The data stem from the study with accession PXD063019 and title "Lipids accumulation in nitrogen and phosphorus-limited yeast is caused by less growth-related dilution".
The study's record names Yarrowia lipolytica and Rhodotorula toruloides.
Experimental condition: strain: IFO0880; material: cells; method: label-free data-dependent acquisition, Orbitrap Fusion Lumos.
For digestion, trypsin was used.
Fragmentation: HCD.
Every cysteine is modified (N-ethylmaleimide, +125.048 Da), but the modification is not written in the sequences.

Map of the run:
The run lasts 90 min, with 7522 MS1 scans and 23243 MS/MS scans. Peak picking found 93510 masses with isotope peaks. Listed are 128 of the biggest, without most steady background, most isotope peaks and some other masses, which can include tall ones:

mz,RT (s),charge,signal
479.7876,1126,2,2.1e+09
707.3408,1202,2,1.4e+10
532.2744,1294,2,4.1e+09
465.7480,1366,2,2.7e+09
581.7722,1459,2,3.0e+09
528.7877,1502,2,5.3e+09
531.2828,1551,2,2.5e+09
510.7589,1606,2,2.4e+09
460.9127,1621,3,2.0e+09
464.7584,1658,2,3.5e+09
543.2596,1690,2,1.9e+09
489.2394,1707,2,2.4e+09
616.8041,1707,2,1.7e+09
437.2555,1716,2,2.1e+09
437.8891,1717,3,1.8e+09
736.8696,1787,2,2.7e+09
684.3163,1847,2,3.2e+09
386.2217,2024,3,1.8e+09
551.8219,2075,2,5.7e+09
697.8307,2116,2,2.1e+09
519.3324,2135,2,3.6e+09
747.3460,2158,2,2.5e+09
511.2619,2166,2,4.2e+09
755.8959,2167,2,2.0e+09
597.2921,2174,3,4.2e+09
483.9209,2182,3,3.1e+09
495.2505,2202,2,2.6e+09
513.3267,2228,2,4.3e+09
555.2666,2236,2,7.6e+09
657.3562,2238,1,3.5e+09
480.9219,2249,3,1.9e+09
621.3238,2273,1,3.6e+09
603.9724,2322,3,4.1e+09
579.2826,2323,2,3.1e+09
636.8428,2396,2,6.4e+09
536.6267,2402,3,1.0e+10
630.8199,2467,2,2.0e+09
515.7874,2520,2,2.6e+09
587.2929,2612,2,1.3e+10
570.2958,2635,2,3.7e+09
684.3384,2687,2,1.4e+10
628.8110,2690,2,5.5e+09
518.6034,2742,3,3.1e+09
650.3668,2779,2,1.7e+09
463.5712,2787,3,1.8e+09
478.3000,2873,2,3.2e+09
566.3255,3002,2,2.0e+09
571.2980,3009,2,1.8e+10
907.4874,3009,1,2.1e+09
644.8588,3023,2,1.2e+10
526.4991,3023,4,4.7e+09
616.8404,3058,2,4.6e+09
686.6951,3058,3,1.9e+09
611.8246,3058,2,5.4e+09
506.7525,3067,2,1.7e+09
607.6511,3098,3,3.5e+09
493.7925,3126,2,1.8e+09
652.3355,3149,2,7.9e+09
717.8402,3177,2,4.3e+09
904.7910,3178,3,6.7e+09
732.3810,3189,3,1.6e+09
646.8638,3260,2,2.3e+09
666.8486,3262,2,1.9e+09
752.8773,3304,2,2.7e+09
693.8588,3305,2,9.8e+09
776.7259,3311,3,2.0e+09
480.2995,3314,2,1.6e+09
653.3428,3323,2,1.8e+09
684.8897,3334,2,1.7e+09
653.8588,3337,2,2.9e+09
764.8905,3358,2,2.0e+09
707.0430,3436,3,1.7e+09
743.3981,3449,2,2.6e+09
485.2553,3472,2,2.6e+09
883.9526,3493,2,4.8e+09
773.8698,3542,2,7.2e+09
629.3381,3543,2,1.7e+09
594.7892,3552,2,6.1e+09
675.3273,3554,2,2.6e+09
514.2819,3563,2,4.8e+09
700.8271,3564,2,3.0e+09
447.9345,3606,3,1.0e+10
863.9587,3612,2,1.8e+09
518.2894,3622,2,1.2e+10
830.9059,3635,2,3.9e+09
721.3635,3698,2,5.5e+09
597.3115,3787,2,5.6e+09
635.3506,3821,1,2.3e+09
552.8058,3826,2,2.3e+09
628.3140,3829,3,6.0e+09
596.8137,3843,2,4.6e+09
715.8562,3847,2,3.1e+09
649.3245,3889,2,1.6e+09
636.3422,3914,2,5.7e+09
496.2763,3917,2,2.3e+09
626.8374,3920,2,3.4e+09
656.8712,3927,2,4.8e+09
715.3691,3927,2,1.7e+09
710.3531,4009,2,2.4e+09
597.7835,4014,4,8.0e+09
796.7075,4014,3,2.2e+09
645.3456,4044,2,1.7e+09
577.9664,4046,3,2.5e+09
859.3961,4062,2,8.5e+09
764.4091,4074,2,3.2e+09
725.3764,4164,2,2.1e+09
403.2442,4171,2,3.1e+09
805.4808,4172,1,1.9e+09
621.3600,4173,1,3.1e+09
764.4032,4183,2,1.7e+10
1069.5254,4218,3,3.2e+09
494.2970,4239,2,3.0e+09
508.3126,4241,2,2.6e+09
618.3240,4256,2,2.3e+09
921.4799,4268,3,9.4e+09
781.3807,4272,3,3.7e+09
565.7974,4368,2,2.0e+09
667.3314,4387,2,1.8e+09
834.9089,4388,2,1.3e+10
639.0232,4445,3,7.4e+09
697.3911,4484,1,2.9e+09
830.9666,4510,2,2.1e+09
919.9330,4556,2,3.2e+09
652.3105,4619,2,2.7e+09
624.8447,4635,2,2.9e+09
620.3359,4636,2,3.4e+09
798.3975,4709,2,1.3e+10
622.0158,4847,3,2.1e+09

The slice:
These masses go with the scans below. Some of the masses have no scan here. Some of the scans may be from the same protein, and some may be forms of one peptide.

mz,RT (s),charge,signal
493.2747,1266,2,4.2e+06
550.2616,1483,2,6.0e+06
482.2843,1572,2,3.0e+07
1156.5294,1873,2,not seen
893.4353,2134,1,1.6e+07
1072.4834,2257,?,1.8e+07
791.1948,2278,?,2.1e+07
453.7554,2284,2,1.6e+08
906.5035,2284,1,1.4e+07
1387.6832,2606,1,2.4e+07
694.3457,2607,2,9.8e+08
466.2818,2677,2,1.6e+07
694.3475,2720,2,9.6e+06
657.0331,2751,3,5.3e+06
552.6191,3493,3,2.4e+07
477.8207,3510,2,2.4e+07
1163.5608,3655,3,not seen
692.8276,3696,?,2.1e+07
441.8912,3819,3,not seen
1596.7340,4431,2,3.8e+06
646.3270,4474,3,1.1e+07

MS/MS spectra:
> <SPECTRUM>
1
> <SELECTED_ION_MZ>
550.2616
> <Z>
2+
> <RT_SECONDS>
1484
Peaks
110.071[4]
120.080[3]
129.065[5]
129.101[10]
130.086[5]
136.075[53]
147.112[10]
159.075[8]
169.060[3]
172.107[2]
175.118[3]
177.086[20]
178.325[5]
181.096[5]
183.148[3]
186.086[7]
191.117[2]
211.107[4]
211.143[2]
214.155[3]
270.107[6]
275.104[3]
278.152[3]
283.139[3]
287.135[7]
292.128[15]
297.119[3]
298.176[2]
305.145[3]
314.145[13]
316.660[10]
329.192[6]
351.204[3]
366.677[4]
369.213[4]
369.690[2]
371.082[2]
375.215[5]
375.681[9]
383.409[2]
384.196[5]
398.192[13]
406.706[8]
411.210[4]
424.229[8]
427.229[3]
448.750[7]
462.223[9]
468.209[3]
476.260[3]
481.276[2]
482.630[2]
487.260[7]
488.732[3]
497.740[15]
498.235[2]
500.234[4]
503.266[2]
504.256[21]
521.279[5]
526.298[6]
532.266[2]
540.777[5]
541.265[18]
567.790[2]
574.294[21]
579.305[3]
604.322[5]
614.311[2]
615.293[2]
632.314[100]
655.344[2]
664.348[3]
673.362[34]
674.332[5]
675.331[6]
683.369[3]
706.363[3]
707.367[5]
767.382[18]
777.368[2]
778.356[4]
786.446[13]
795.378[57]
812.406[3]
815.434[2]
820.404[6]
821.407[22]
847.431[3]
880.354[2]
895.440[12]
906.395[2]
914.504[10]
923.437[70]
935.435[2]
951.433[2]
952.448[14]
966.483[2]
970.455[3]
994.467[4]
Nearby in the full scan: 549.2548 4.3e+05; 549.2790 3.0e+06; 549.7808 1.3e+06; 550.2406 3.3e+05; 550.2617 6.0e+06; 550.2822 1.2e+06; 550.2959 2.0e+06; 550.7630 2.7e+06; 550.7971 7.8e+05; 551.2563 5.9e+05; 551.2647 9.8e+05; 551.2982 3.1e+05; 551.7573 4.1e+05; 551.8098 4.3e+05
Top hit: RFAEQYQAS
ID confidence: 99%
Other contenders: n/a
Fragment annotation: 177.086 [y2 +AS], 305.145 [y3 +Q], 468.209 [y4 +Y], 375.215 [b3 +RFA], 504.256 [b4 +E], 632.314 [b5 +Q], 316.660 [b5^2], 795.378 [b6 +Y], 398.192 [b6^2], 923.437 [b7 +Q], 462.223 [b7^2], 994.467 [b8 +A], 497.740 [b8^2], 159.075 [y2-H2O], 287.135 [y3-H2O], 615.293 [b5-NH3], 777.368 [b6-H2O], 778.356 [b6-NH3], 488.732 [b8-H2O^2], 476.260 [a4], 604.322 [a5], 767.382 [a6], 895.440 [a7], 966.483 [a8], 292.128 [int. QY], 120.080 [imm F], 136.075 [imm Y]

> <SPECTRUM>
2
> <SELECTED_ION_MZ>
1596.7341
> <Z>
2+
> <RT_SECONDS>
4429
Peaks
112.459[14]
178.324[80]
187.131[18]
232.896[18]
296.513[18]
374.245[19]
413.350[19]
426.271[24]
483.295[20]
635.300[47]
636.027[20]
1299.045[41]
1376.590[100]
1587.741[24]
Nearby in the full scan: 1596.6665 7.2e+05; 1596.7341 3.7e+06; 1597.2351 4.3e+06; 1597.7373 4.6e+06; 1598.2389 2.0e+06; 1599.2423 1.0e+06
Top hit: ALLAGLGPGATGASSSGEMSTPGTGGAGEDPFDEK
ID confidence: 60%
Other contenders: something unlisted (40%)
Fragment annotation: 635.300 [y5], 1376.590 [y14], 1299.045 [y28^2], 426.271 [b5], 1587.741 [precursor-H2O^2]

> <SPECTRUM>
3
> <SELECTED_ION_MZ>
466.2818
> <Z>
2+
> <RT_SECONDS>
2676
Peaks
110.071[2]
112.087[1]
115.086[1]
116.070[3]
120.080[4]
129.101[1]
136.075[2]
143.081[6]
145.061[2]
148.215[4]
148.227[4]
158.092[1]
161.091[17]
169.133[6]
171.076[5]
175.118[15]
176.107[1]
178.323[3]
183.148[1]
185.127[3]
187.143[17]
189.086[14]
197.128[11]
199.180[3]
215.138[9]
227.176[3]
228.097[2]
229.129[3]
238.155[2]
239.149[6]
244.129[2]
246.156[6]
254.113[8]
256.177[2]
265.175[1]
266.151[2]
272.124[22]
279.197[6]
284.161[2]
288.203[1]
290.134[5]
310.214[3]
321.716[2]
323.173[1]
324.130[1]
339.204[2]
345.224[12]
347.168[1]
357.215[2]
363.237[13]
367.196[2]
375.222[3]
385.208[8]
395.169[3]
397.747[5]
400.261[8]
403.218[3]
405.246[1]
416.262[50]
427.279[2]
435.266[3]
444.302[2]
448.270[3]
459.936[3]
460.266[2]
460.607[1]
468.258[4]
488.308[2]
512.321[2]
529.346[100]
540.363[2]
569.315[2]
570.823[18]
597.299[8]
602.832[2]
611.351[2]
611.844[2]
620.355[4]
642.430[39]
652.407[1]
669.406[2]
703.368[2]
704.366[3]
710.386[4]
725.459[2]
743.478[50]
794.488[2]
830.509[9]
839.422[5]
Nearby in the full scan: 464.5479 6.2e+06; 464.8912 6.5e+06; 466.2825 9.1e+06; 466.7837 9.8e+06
Top hit: TSTILAVAR
ID confidence: 99%
Other contenders: n/a
Fragment annotation: 175.118 [y1 +R], 246.156 [y2 +A], 345.224 [y3 +V], 416.262 [y4 +A], 529.346 [y5 +L], 265.175 [y5^2], 642.430 [y6 +I], 321.716 [y6^2], 743.478 [y7 +T], 830.509 [y8 +S], 189.086 [b2 +TS], 290.134 [b3 +T], 403.218 [b4 +I], 158.092 [y1-NH3], 229.129 [y2-NH3], 512.321 [y5-NH3], 725.459 [y7-H2O], 363.237 [y7-H2O^2], 171.076 [b2-H2O], 272.124 [b3-H2O], 385.208 [b4-H2O], 161.091 [a2], 375.222 [a4], 185.127 [int. LA], 187.143 [int. TI-CO], 197.128 [int. TI-H2O], 199.180 [int. IL-CO], 215.138 [int. TI], 227.176 [int. IL], 112.087 [imm R-NH3]
Probably mixed in: VRPDELELIRR/3 at m/z 465.94, with 256.177 [b2], 444.302 [y3], 468.258 [b4], 597.299 [b5], 710.386 [b6], 839.422 [b7]

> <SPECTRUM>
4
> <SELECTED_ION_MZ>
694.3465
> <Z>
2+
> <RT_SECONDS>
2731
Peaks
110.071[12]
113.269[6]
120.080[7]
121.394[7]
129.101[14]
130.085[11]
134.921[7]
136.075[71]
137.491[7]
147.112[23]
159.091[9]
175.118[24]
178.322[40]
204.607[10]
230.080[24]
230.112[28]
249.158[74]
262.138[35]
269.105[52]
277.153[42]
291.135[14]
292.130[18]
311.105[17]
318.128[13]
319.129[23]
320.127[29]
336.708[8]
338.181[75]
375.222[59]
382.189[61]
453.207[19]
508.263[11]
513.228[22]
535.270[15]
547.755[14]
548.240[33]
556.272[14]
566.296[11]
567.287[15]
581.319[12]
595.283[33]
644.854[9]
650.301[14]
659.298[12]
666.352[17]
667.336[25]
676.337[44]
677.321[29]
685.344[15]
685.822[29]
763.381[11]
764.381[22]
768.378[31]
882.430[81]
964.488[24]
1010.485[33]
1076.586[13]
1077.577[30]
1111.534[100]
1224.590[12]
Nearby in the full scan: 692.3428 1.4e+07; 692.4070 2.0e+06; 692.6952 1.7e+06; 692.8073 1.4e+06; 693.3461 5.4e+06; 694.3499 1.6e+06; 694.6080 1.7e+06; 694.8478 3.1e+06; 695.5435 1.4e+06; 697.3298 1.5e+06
Top hit: YLTQNTTLDYR
ID confidence: 99%
Other contenders: n/a
Fragment annotation: 175.118 [y1 +R], 338.181 [y2 +Y], 453.207 [y3 +D], 566.296 [y4 +L], 667.336 [y5 +T], 768.378 [y6 +T], 882.430 [y7 +N], 1010.485 [y8 +Q], 1111.534 [y9 +T], 556.272 [y9^2], 277.153 [b2 +YL], 547.755 [y9-NH3^2], 249.158 [a2], 685.344 [precursor-H2O^2], 685.822 [precursor-NH3^2], 230.112 [int. TQ], 136.075 [imm Y]

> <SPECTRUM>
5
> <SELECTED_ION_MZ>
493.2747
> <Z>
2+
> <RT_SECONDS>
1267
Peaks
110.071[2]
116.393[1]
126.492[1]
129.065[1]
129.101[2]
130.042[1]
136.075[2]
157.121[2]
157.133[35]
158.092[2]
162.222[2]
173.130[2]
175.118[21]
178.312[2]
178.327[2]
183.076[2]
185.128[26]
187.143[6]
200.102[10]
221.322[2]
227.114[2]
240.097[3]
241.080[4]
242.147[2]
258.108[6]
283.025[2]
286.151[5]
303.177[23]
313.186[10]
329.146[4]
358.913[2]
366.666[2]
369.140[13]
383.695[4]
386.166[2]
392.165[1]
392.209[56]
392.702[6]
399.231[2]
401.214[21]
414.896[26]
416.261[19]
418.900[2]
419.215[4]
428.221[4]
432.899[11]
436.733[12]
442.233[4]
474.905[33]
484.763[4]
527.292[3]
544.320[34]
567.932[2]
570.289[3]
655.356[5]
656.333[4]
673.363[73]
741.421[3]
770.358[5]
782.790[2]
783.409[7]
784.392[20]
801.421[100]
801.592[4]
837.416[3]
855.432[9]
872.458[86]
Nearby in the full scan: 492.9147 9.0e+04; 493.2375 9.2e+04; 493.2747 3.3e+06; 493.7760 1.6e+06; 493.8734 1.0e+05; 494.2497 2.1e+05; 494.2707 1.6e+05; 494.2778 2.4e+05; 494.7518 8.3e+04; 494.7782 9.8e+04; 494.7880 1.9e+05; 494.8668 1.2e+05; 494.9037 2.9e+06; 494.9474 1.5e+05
Top hit: IAQEQLQR
ID confidence: 99%
Other contenders: n/a
Fragment annotation: 175.118 [y1 +R], 303.177 [y2 +Q], 416.261 [y3 +L], 544.320 [y4 +Q], 673.363 [y5 +E], 801.421 [y6 +Q], 401.214 [y6^2], 872.458 [y7 +A], 436.733 [y7^2], 185.128 [b2 +IA], 313.186 [b3 +Q], 442.233 [b4 +E], 570.289 [b5 +Q], 158.092 [y1-NH3], 286.151 [y2-NH3], 399.231 [y3-NH3], 527.292 [y4-NH3], 655.356 [y5-H2O], 656.333 [y5-NH3], 783.409 [y6-H2O], 784.392 [y6-NH3], 392.209 [y6-H2O^2], 392.702 [y6-NH3^2], 855.432 [y7-NH3], 428.221 [y7-NH3^2], 157.133 [a2], 484.763 [precursor-NH3^2], 200.102 [int. AQ], 240.097 [int. QE-H2O], 258.108 [int. QE], 329.146 [int. AQE], 386.166 [int. QEQ]

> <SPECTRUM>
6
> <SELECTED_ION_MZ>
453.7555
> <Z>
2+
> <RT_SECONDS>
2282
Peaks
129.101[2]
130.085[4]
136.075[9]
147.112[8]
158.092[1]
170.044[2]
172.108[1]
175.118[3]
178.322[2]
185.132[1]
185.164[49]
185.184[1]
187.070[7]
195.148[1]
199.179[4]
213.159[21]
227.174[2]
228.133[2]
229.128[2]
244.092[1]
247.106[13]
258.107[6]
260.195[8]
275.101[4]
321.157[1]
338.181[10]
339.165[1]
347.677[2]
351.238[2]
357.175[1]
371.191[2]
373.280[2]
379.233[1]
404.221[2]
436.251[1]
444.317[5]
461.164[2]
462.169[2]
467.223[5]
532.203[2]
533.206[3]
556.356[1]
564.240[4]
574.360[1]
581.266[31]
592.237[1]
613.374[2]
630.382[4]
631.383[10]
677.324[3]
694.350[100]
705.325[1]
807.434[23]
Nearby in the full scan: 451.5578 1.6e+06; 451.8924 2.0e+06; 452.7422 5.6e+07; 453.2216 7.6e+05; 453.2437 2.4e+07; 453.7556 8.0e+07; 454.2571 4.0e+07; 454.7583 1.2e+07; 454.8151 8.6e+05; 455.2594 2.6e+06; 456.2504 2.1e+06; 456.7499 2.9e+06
Top hit: VLLNEYR
ID confidence: 99%
Other contenders: n/a
Fragment annotation: 175.118 [y1 +R], 338.181 [y2 +Y], 467.223 [y3 +E], 581.266 [y4 +N], 694.350 [y5 +L], 347.677 [y5^2], 807.434 [y6 +L], 404.221 [y6^2], 213.159 [b2 +VL], 158.092 [y1-NH3], 321.157 [y2-NH3], 564.240 [y4-NH3], 677.324 [y5-NH3], 339.165 [y5-NH3^2], 195.148 [b2-H2O], 185.164 [a2], 199.179 [int. LL-CO], 227.174 [int. LL], 228.133 [int. LN], 244.092 [int. NE], 357.175 [int. LNE], 136.075 [imm Y]

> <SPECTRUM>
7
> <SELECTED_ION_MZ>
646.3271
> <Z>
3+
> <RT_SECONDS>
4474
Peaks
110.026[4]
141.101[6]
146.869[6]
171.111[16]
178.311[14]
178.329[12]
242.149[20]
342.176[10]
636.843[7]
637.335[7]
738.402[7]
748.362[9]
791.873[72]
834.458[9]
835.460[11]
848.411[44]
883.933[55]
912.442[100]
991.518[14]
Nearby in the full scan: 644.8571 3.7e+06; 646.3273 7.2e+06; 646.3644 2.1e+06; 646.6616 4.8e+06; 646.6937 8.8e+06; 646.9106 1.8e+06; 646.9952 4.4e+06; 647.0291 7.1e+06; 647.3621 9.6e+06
Top hit: LGALSLRDDEEMVDFVK
ID confidence: 90%
Other contenders: n/a
Fragment annotation: 748.362 [y12^2], 791.873 [y13^2 +S], 848.411 [y14^2 +L], 883.933 [y15^2 +A], 912.442 [y16^2 +G], 171.111 [b2 +LG], 242.149 [b3 +A]

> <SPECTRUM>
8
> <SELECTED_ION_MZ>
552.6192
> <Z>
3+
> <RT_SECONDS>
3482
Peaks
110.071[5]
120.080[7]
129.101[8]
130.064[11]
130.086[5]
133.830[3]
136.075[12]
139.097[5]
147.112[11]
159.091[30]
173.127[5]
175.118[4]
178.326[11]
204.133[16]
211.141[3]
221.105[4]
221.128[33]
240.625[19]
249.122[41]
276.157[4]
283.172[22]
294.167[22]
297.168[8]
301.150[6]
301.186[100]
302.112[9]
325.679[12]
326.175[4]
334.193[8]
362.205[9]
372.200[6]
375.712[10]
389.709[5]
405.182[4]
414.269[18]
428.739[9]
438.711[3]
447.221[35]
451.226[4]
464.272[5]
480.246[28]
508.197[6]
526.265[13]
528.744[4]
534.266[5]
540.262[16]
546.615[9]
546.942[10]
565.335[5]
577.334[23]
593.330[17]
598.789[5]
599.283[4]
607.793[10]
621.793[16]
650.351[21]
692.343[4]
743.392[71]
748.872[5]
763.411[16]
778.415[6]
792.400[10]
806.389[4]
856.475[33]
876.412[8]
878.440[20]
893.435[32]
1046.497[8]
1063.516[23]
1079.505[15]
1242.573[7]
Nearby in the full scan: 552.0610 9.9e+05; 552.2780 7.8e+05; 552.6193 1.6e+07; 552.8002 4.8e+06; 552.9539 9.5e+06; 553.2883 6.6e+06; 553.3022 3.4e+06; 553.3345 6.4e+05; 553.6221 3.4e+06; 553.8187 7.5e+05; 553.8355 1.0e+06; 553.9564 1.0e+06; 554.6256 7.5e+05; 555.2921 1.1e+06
Top hit: RHWLGQDWYLPGK
ID confidence: 99%
Other contenders: n/a
Fragment annotation: 147.112 [y1 +K], 204.133 [y2 +G], 301.186 [y3 +P], 414.269 [y4 +L], 577.334 [y5 +Y], 763.411 [y6 +W], 878.440 [y7 +D], 1063.516 [y9 +GQ], 294.167 [b2 +RH], 480.246 [b3 +W], 240.625 [b3^2], 593.330 [b4 +L], 297.168 [b4^2], 650.351 [b5 +G], 325.679 [b5^2], 778.415 [b6 +Q], 389.709 [b6^2], 893.435 [b7 +D], 447.221 [b7^2], 1079.505 [b8 +W], 540.262 [b8^2], 1242.573 [b9 +Y], 621.793 [b9^2], 129.101 [y1-H2O], 130.086 [y1-NH3], 1046.497 [y9-NH3], 276.157 [b2-H2O], 876.412 [b7-NH3], 438.711 [b7-NH3^2], 565.335 [a4], 546.615 [precursor-H2O^3], 546.942 [precursor-NH3^3], 211.141 [int. LP], 302.112 [int. DW], 110.071 [imm H], 136.075 [imm Y], 159.091 [imm W]

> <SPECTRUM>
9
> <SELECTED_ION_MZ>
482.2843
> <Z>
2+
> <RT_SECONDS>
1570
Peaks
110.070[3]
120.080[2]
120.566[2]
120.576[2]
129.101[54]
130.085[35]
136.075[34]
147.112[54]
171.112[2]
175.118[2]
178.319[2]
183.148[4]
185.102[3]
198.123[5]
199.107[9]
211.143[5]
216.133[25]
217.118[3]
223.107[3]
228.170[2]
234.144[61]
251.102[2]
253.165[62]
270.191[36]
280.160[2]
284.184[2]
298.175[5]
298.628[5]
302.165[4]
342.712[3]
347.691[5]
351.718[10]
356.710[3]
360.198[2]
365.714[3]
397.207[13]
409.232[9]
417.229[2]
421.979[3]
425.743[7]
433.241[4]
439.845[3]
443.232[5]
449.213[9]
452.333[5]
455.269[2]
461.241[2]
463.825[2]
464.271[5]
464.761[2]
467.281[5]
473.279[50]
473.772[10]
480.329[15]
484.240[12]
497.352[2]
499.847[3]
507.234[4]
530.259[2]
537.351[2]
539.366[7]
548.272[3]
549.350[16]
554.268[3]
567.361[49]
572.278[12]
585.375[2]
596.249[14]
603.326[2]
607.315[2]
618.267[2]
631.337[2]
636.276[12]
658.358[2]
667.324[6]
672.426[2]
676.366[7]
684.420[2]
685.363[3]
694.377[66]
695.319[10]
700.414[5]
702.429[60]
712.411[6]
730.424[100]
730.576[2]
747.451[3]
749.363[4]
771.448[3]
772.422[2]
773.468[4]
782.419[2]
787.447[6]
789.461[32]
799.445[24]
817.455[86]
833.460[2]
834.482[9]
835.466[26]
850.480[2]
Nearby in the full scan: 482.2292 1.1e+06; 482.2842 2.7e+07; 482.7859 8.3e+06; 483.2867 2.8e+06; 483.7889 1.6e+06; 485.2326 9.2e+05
Top hit: LRPLSYSK
ID confidence: 99%
Other contenders: n/a
Fragment annotation: 147.112 [y1 +K], 234.144 [y2 +S], 397.207 [y3 +Y], 484.240 [y4 +S], 694.377 [y6 +PL], 347.691 [y6^2], 850.480 [y7 +R], 425.743 [y7^2], 270.191 [b2 +LR], 480.329 [b4 +PL], 567.361 [b5 +S], 284.184 [b5^2], 730.424 [b6 +Y], 365.714 [b6^2], 817.455 [b7 +S], 409.232 [b7^2], 129.101 [y1-H2O], 130.085 [y1-NH3], 216.133 [y2-H2O], 217.118 [y2-NH3], 676.366 [y6-H2O], 417.229 [y7-NH3^2], 253.165 [b2-NH3], 549.350 [b5-H2O], 712.411 [b6-H2O], 356.710 [b6-H2O^2], 799.445 [b7-H2O], 452.333 [a4], 539.366 [a5], 702.429 [a6], 789.461 [a7], 473.279 [precursor-H2O^2], 473.772 [precursor-NH3^2], 183.148 [int. PL-CO], 211.143 [int. PL], 223.107 [int. SY-CO], 251.102 [int. SY], 298.175 [int. PLS], 461.241 [int. PLSY], 548.272 [int. PLSYS], 136.075 [imm Y]

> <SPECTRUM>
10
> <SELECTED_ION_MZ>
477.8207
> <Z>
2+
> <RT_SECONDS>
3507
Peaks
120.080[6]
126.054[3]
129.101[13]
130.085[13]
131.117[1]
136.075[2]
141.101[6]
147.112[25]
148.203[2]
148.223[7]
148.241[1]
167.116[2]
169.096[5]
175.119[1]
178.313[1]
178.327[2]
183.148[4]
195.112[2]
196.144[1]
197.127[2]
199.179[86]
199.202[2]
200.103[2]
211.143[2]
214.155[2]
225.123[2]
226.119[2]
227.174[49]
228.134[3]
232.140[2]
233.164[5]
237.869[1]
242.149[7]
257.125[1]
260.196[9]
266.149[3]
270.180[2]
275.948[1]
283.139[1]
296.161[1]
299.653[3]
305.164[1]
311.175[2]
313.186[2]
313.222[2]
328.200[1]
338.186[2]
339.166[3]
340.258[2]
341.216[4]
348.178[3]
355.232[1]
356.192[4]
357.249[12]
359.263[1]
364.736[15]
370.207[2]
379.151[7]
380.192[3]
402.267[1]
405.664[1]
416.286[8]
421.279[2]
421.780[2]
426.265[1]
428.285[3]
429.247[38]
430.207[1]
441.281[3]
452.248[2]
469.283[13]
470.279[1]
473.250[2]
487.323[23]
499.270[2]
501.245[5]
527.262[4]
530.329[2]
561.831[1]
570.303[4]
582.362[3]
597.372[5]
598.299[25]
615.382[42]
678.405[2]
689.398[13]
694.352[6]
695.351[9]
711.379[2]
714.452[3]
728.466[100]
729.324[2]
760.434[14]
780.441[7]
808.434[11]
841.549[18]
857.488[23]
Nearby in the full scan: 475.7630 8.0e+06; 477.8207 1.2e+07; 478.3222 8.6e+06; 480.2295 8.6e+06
Top hit: LLIQAGVIK
ID confidence: 99%
Other contenders: n/a
Fragment annotation: 147.112 [y1 +K], 260.196 [y2 +I], 359.263 [y3 +V], 416.286 [y4 +G], 487.323 [y5 +A], 615.382 [y6 +Q], 728.466 [y7 +I], 364.736 [y7^2], 841.549 [y8 +L], 421.279 [y8^2], 227.174 [b2 +LL], 340.258 [b3 +I], 129.101 [y1-H2O], 130.085 [y1-NH3], 199.179 [a2], 200.103 [int. QA], 214.155 [int. IQ-CO], 228.134 [int. AGV], 242.149 [int. IQ], 257.125 [int. QAG], 270.180 [int. GVI], 313.186 [int. IQA], 341.216 [int. AGVI], 355.232 [int. LIQ], 356.192 [int. QAGV], 370.207 [int. IQAG], 421.780 [y8^2 M+1]

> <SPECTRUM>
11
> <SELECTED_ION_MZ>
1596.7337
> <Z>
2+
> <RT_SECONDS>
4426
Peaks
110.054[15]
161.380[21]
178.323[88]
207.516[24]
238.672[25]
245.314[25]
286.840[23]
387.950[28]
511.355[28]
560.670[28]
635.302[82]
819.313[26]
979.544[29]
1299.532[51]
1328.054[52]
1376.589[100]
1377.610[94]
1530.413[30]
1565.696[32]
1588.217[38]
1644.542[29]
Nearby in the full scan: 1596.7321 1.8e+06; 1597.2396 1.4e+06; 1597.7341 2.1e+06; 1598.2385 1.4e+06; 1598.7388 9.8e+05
Top hit: ALLAGLGPGATGASSSGEMSTPGTGGAGEDPFDEK
ID confidence: 60%
Other contenders: something unlisted (40%)
Fragment annotation: 635.302 [y5], 1376.589 [y14], 979.544 [b12], 1588.217 [precursor-NH3^2]

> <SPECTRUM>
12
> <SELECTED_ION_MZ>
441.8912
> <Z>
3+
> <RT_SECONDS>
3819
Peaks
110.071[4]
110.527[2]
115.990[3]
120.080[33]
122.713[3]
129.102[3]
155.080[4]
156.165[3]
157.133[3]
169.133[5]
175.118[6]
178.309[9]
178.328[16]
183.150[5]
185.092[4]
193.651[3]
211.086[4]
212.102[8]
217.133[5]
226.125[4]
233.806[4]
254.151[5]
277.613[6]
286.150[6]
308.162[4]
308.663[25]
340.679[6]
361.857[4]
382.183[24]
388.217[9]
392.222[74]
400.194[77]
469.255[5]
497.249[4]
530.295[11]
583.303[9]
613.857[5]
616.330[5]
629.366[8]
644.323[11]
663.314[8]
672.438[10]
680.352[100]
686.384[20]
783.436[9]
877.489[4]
Top hit: ERNPFPNFFR
ID confidence: 99%
Other contenders: n/a
Fragment annotation: 175.118 [y1 +R], 469.255 [y3 +FF], 583.303 [y4 +N], 680.352 [y5 +P], 340.679 [y5^2], 286.150 [b2 +ER], 400.194 [b3 +N], 497.249 [b4 +P], 644.323 [b5 +F], 663.314 [y5-NH3], 382.183 [b3-H2O], 212.102 [int. NP], 120.080 [imm F]

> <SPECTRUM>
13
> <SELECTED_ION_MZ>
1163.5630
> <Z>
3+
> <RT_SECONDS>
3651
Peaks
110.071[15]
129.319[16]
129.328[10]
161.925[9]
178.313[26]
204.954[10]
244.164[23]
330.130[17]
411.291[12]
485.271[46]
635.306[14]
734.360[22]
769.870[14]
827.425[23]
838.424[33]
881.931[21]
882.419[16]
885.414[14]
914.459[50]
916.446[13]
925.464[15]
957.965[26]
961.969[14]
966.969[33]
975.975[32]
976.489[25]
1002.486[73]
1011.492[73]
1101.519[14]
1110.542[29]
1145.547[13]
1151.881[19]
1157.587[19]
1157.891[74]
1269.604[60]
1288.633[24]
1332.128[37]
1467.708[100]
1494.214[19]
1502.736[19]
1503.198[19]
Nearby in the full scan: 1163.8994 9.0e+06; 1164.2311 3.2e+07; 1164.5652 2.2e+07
Top hit: [Acetyl]-ADTIDSLRPPLTTHDSSTAPTPSGSNPSSAPGSPK
ID confidence: 90%
Other contenders: n/a
Fragment annotation: 244.164 [y2 +PK], 485.271 [y5 +PGS], 827.425 [y9], 1269.604 [y14], 635.306 [y14^2], 1467.708 [y16 +PT], 734.360 [y16^2], 769.870 [y17^2 +A], 330.130 [b3 +[Acetyl]-ADT], 914.459 [b8], 838.424 [b15^2], 881.931 [b16^2 +S], 975.975 [b18^2 +ST], 1110.542 [b21^2 +APT], 916.446 [b17-H2O^2], 966.969 [b18-H2O^2], 1002.486 [b19-H2O^2], 1494.214 [b30-NH3^2], 1157.891 [precursor-NH3^3], 110.071 [imm H]

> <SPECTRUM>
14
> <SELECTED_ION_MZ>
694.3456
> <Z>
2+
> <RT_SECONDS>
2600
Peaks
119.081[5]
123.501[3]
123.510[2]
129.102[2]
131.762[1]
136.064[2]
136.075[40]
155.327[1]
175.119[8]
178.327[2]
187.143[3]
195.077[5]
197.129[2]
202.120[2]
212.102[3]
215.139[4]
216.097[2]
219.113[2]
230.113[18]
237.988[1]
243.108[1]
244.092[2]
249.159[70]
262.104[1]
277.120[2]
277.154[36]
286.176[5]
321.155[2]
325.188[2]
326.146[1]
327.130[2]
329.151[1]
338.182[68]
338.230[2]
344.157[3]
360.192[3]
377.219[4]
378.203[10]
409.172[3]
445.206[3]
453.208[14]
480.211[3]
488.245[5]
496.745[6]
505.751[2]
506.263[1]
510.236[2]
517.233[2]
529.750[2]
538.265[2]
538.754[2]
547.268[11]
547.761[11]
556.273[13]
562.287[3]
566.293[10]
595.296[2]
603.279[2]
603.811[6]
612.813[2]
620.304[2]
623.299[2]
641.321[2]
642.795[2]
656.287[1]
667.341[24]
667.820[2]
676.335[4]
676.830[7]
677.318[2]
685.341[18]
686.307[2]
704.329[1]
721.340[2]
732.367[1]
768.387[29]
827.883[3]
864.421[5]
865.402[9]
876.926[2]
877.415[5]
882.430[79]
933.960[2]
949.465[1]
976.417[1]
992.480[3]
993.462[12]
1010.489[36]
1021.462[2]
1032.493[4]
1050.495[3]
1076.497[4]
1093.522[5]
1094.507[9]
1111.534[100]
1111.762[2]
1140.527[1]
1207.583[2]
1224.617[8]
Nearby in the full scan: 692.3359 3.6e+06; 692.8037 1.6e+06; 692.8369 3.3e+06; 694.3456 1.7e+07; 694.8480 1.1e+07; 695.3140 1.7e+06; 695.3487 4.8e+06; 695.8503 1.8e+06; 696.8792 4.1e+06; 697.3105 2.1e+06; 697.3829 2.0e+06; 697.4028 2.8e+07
The same precursor as scan 4, but 2 min earlier. Shared peaks include scan 4's y3, y4, y5, y6, y7, y8, y9 and y9^2.
Top hit: YLTQNTTLDYR
ID confidence: 99%
Other contenders: n/a
Fragment annotation: 175.119 [y1 +R], 338.182 [y2 +Y], 453.208 [y3 +D], 566.293 [y4 +L], 667.341 [y5 +T], 768.387 [y6 +T], 882.430 [y7 +N], 1010.489 [y8 +Q], 505.751 [y8^2], 1111.534 [y9 +T], 556.273 [y9^2], 1224.617 [y10 +L], 612.813 [y10^2], 277.154 [b2 +YL], 378.203 [b3 +T], 506.263 [b4 +Q], 620.304 [b5 +N], 321.155 [y2-NH3], 864.421 [y7-H2O], 865.402 [y7-NH3], 992.480 [y8-H2O], 993.462 [y8-NH3], 496.745 [y8-H2O^2], 1093.522 [y9-H2O], 1094.507 [y9-NH3], 547.268 [y9-H2O^2], 547.761 [y9-NH3^2], 1207.583 [y10-NH3], 603.811 [y10-H2O^2], 360.192 [b3-H2O], 488.245 [b4-H2O], 603.279 [b5-NH3], 704.329 [b6-NH3], 1032.493 [b9-H2O], 249.159 [a2], 685.341 [precursor-H2O^2], 187.143 [int. LT-CO], 197.129 [int. LT-H2O], 202.120 [int. TQ-CO], 212.102 [int. TQ-H2O], 215.139 [int. LT], 216.097 [int. NT], 230.113 [int. TQ], 243.108 [int. QN], 326.146 [int. TQN-H2O], 344.157 [int. TQN], 445.206 [int. TQNT], 136.075 [imm Y]

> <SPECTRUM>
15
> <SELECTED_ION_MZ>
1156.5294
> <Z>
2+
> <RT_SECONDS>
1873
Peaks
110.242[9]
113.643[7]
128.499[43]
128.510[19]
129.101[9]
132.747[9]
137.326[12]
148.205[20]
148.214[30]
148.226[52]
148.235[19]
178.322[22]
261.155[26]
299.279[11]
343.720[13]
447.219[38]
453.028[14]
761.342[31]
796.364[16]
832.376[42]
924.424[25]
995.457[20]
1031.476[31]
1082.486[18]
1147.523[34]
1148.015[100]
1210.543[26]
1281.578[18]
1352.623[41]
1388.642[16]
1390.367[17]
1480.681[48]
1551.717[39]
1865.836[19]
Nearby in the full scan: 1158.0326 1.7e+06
Top hit: RFAEQ[Deamidated]YQASQAAQAGGAEGENK
ID confidence: 85%
Other contenders: RFAEQYQ[Deamidated]ASQAAQAGGAEGENK (5%)
Fragment annotation, taking the likeliest candidate: 261.155 [y2 +NK], 447.219 [y4 +GE], 761.342 [y8], 832.376 [y9 +A], 1031.476 [y11 +AQ], 1388.642 [y15], 796.364 [b6], 924.424 [b7 +Q], 995.457 [b8 +A], 1082.486 [b9 +S], 1210.543 [b10 +Q], 1281.578 [b11 +A], 1352.623 [b12 +A], 1480.681 [b13 +Q], 1551.717 [b14 +A], 1865.836 [b18], 129.101 [y1-H2O], 1147.523 [precursor-H2O^2], 1148.015 [precursor-NH3^2]

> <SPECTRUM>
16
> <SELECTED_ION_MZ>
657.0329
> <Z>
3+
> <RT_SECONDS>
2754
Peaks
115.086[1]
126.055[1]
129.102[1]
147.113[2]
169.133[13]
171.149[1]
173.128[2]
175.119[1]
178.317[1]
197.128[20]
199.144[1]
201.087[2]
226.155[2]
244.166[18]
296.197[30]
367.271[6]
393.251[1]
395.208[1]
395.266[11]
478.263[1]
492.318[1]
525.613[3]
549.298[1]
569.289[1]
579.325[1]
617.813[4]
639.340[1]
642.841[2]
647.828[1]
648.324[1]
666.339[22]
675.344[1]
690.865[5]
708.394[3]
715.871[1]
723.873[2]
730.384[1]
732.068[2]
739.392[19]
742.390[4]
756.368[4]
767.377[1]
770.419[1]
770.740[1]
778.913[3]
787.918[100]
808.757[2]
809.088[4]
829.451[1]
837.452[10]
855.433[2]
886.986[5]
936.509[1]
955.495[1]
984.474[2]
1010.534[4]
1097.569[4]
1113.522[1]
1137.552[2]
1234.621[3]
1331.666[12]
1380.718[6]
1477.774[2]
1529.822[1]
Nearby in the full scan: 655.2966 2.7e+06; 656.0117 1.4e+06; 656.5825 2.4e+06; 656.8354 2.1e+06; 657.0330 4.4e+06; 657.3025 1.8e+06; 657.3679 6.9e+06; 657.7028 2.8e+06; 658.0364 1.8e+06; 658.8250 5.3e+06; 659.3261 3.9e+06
Top hit: PVVVPPPSVSPNGQVRDPK
ID confidence: 99%
Other contenders: n/a
Fragment annotation: 147.113 [y1 +K], 244.166 [y2 +P], 1010.534 [y9], 1097.569 [y10 +S], 1380.718 [y13 +PSV], 690.865 [y13^2], 1477.774 [y14 +P], 739.392 [y14^2], 787.918 [y15^2 +P], 837.452 [y16^2 +V], 886.986 [y17^2 +V], 197.128 [b2 +PV], 296.197 [b3 +V], 395.266 [b4 +V], 492.318 [b5 +P], 129.102 [y1-H2O], 226.155 [y2-H2O], 730.384 [y14-H2O^2], 778.913 [y15-H2O^2], 169.133 [a2], 367.271 [a4], 171.149 [int. VV-CO], 199.144 [int. VV], 393.251 [int. VVPP], 478.263 [int. PPPSV]

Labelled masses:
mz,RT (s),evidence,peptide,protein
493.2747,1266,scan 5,IAQEQLQR,Ribosomal protein S16-domain containing protein (A0A0K3CNJ8)
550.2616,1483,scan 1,RFAEQYQAS,Nascent polypeptide-associated complex subunit beta (A0A061AKA2)
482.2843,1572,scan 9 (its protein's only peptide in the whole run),LRPLSYSK,Ras family-domain containing protein (A0A2S9ZXW9) (rests on one peptide)
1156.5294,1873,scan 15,RFAEQ[Deamidated]YQASQAAQAGGAEGENK (site uncertain),Nascent polypeptide-associated complex subunit beta (A0A061AKA2)
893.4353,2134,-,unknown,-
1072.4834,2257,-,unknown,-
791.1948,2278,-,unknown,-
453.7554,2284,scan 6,VLLNEYR,AMP deaminase (A0A0K3CQE8)
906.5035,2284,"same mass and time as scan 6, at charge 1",VLLNEYR,AMP deaminase (A0A0K3CQE8)
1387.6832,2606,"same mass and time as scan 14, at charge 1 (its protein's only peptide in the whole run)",YLTQNTTLDYR,RHTO0S19e00980g1_1 (A0A061BH03) (rests on one peptide)
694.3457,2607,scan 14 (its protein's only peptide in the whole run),YLTQNTTLDYR,RHTO0S19e00980g1_1 (A0A061BH03) (rests on one peptide)
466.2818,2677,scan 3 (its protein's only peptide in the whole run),TSTILAVAR,Replication factor C subunit 3 (A0A0K3CAH1) (rests on one peptide)
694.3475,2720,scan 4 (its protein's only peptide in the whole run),YLTQNTTLDYR,RHTO0S19e00980g1_1 (A0A061BH03) (rests on one peptide)
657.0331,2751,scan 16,PVVVPPPSVSPNGQVRDPK,Ribosomal protein S16-domain containing protein (A0A0K3CNJ8)
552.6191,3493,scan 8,RHWLGQDWYLPGK,AMP deaminase (A0A0K3CQE8)
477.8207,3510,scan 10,LLIQAGVIK,Ribosomal protein S16-domain containing protein (A0A0K3CNJ8)
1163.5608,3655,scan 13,[Acetyl]-ADTIDSLRPPLTTHDSSTAPTPSGSNPSSAPGSPK,AMP deaminase (A0A0K3CQE8)
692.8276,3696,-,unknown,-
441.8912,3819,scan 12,ERNPFPNFFR,AMP deaminase (A0A0K3CQE8)
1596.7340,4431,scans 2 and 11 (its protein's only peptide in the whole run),ALLAGLGPGATGASSSGEMSTPGTGGAGEDPFDEK (uncertain),"BY PROTMAP: gi|472588542|gb|EMS26014.1| peroxisomal biogenesis factor 19 [Rhodosporidium toruloides NP11] gi|647396331|emb|CDR38412.1| RHTO0S03e09252g1_1 [Rhodosporidium toruloides] (A0A0K3CBW2), if the peptide is right (rests on one peptide)"
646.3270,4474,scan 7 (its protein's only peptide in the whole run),LGALSLRDDEEMVDFVK,RHTO0S14e04434g1_1 (A0A061BKH0) (rests on one peptide)

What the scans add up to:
- Scans 1 and 15: 2 peptides of Nascent polypeptide-associated complex subunit beta (RHTO0S_01e06458g, A0A061AKA2). These scans cover residues 123-144 of its 172 residues.
- Scans 5, 10 and 16: 3 peptides of Ribosomal protein S16-domain containing protein (FGENESH: predicted gene_13.244, A0A0K3CNJ8). These scans cover residues 45-63, 108-116 and 158-165 of its 165 residues.
- Scans 6, 8, 12 and 13: 4 peptides of AMP deaminase (FGENESH: predicted gene_16.110, A0A0K3CQE8). These scans cover residues 2-36, 397-403, 751-760 and 819-831 of its 934 residues.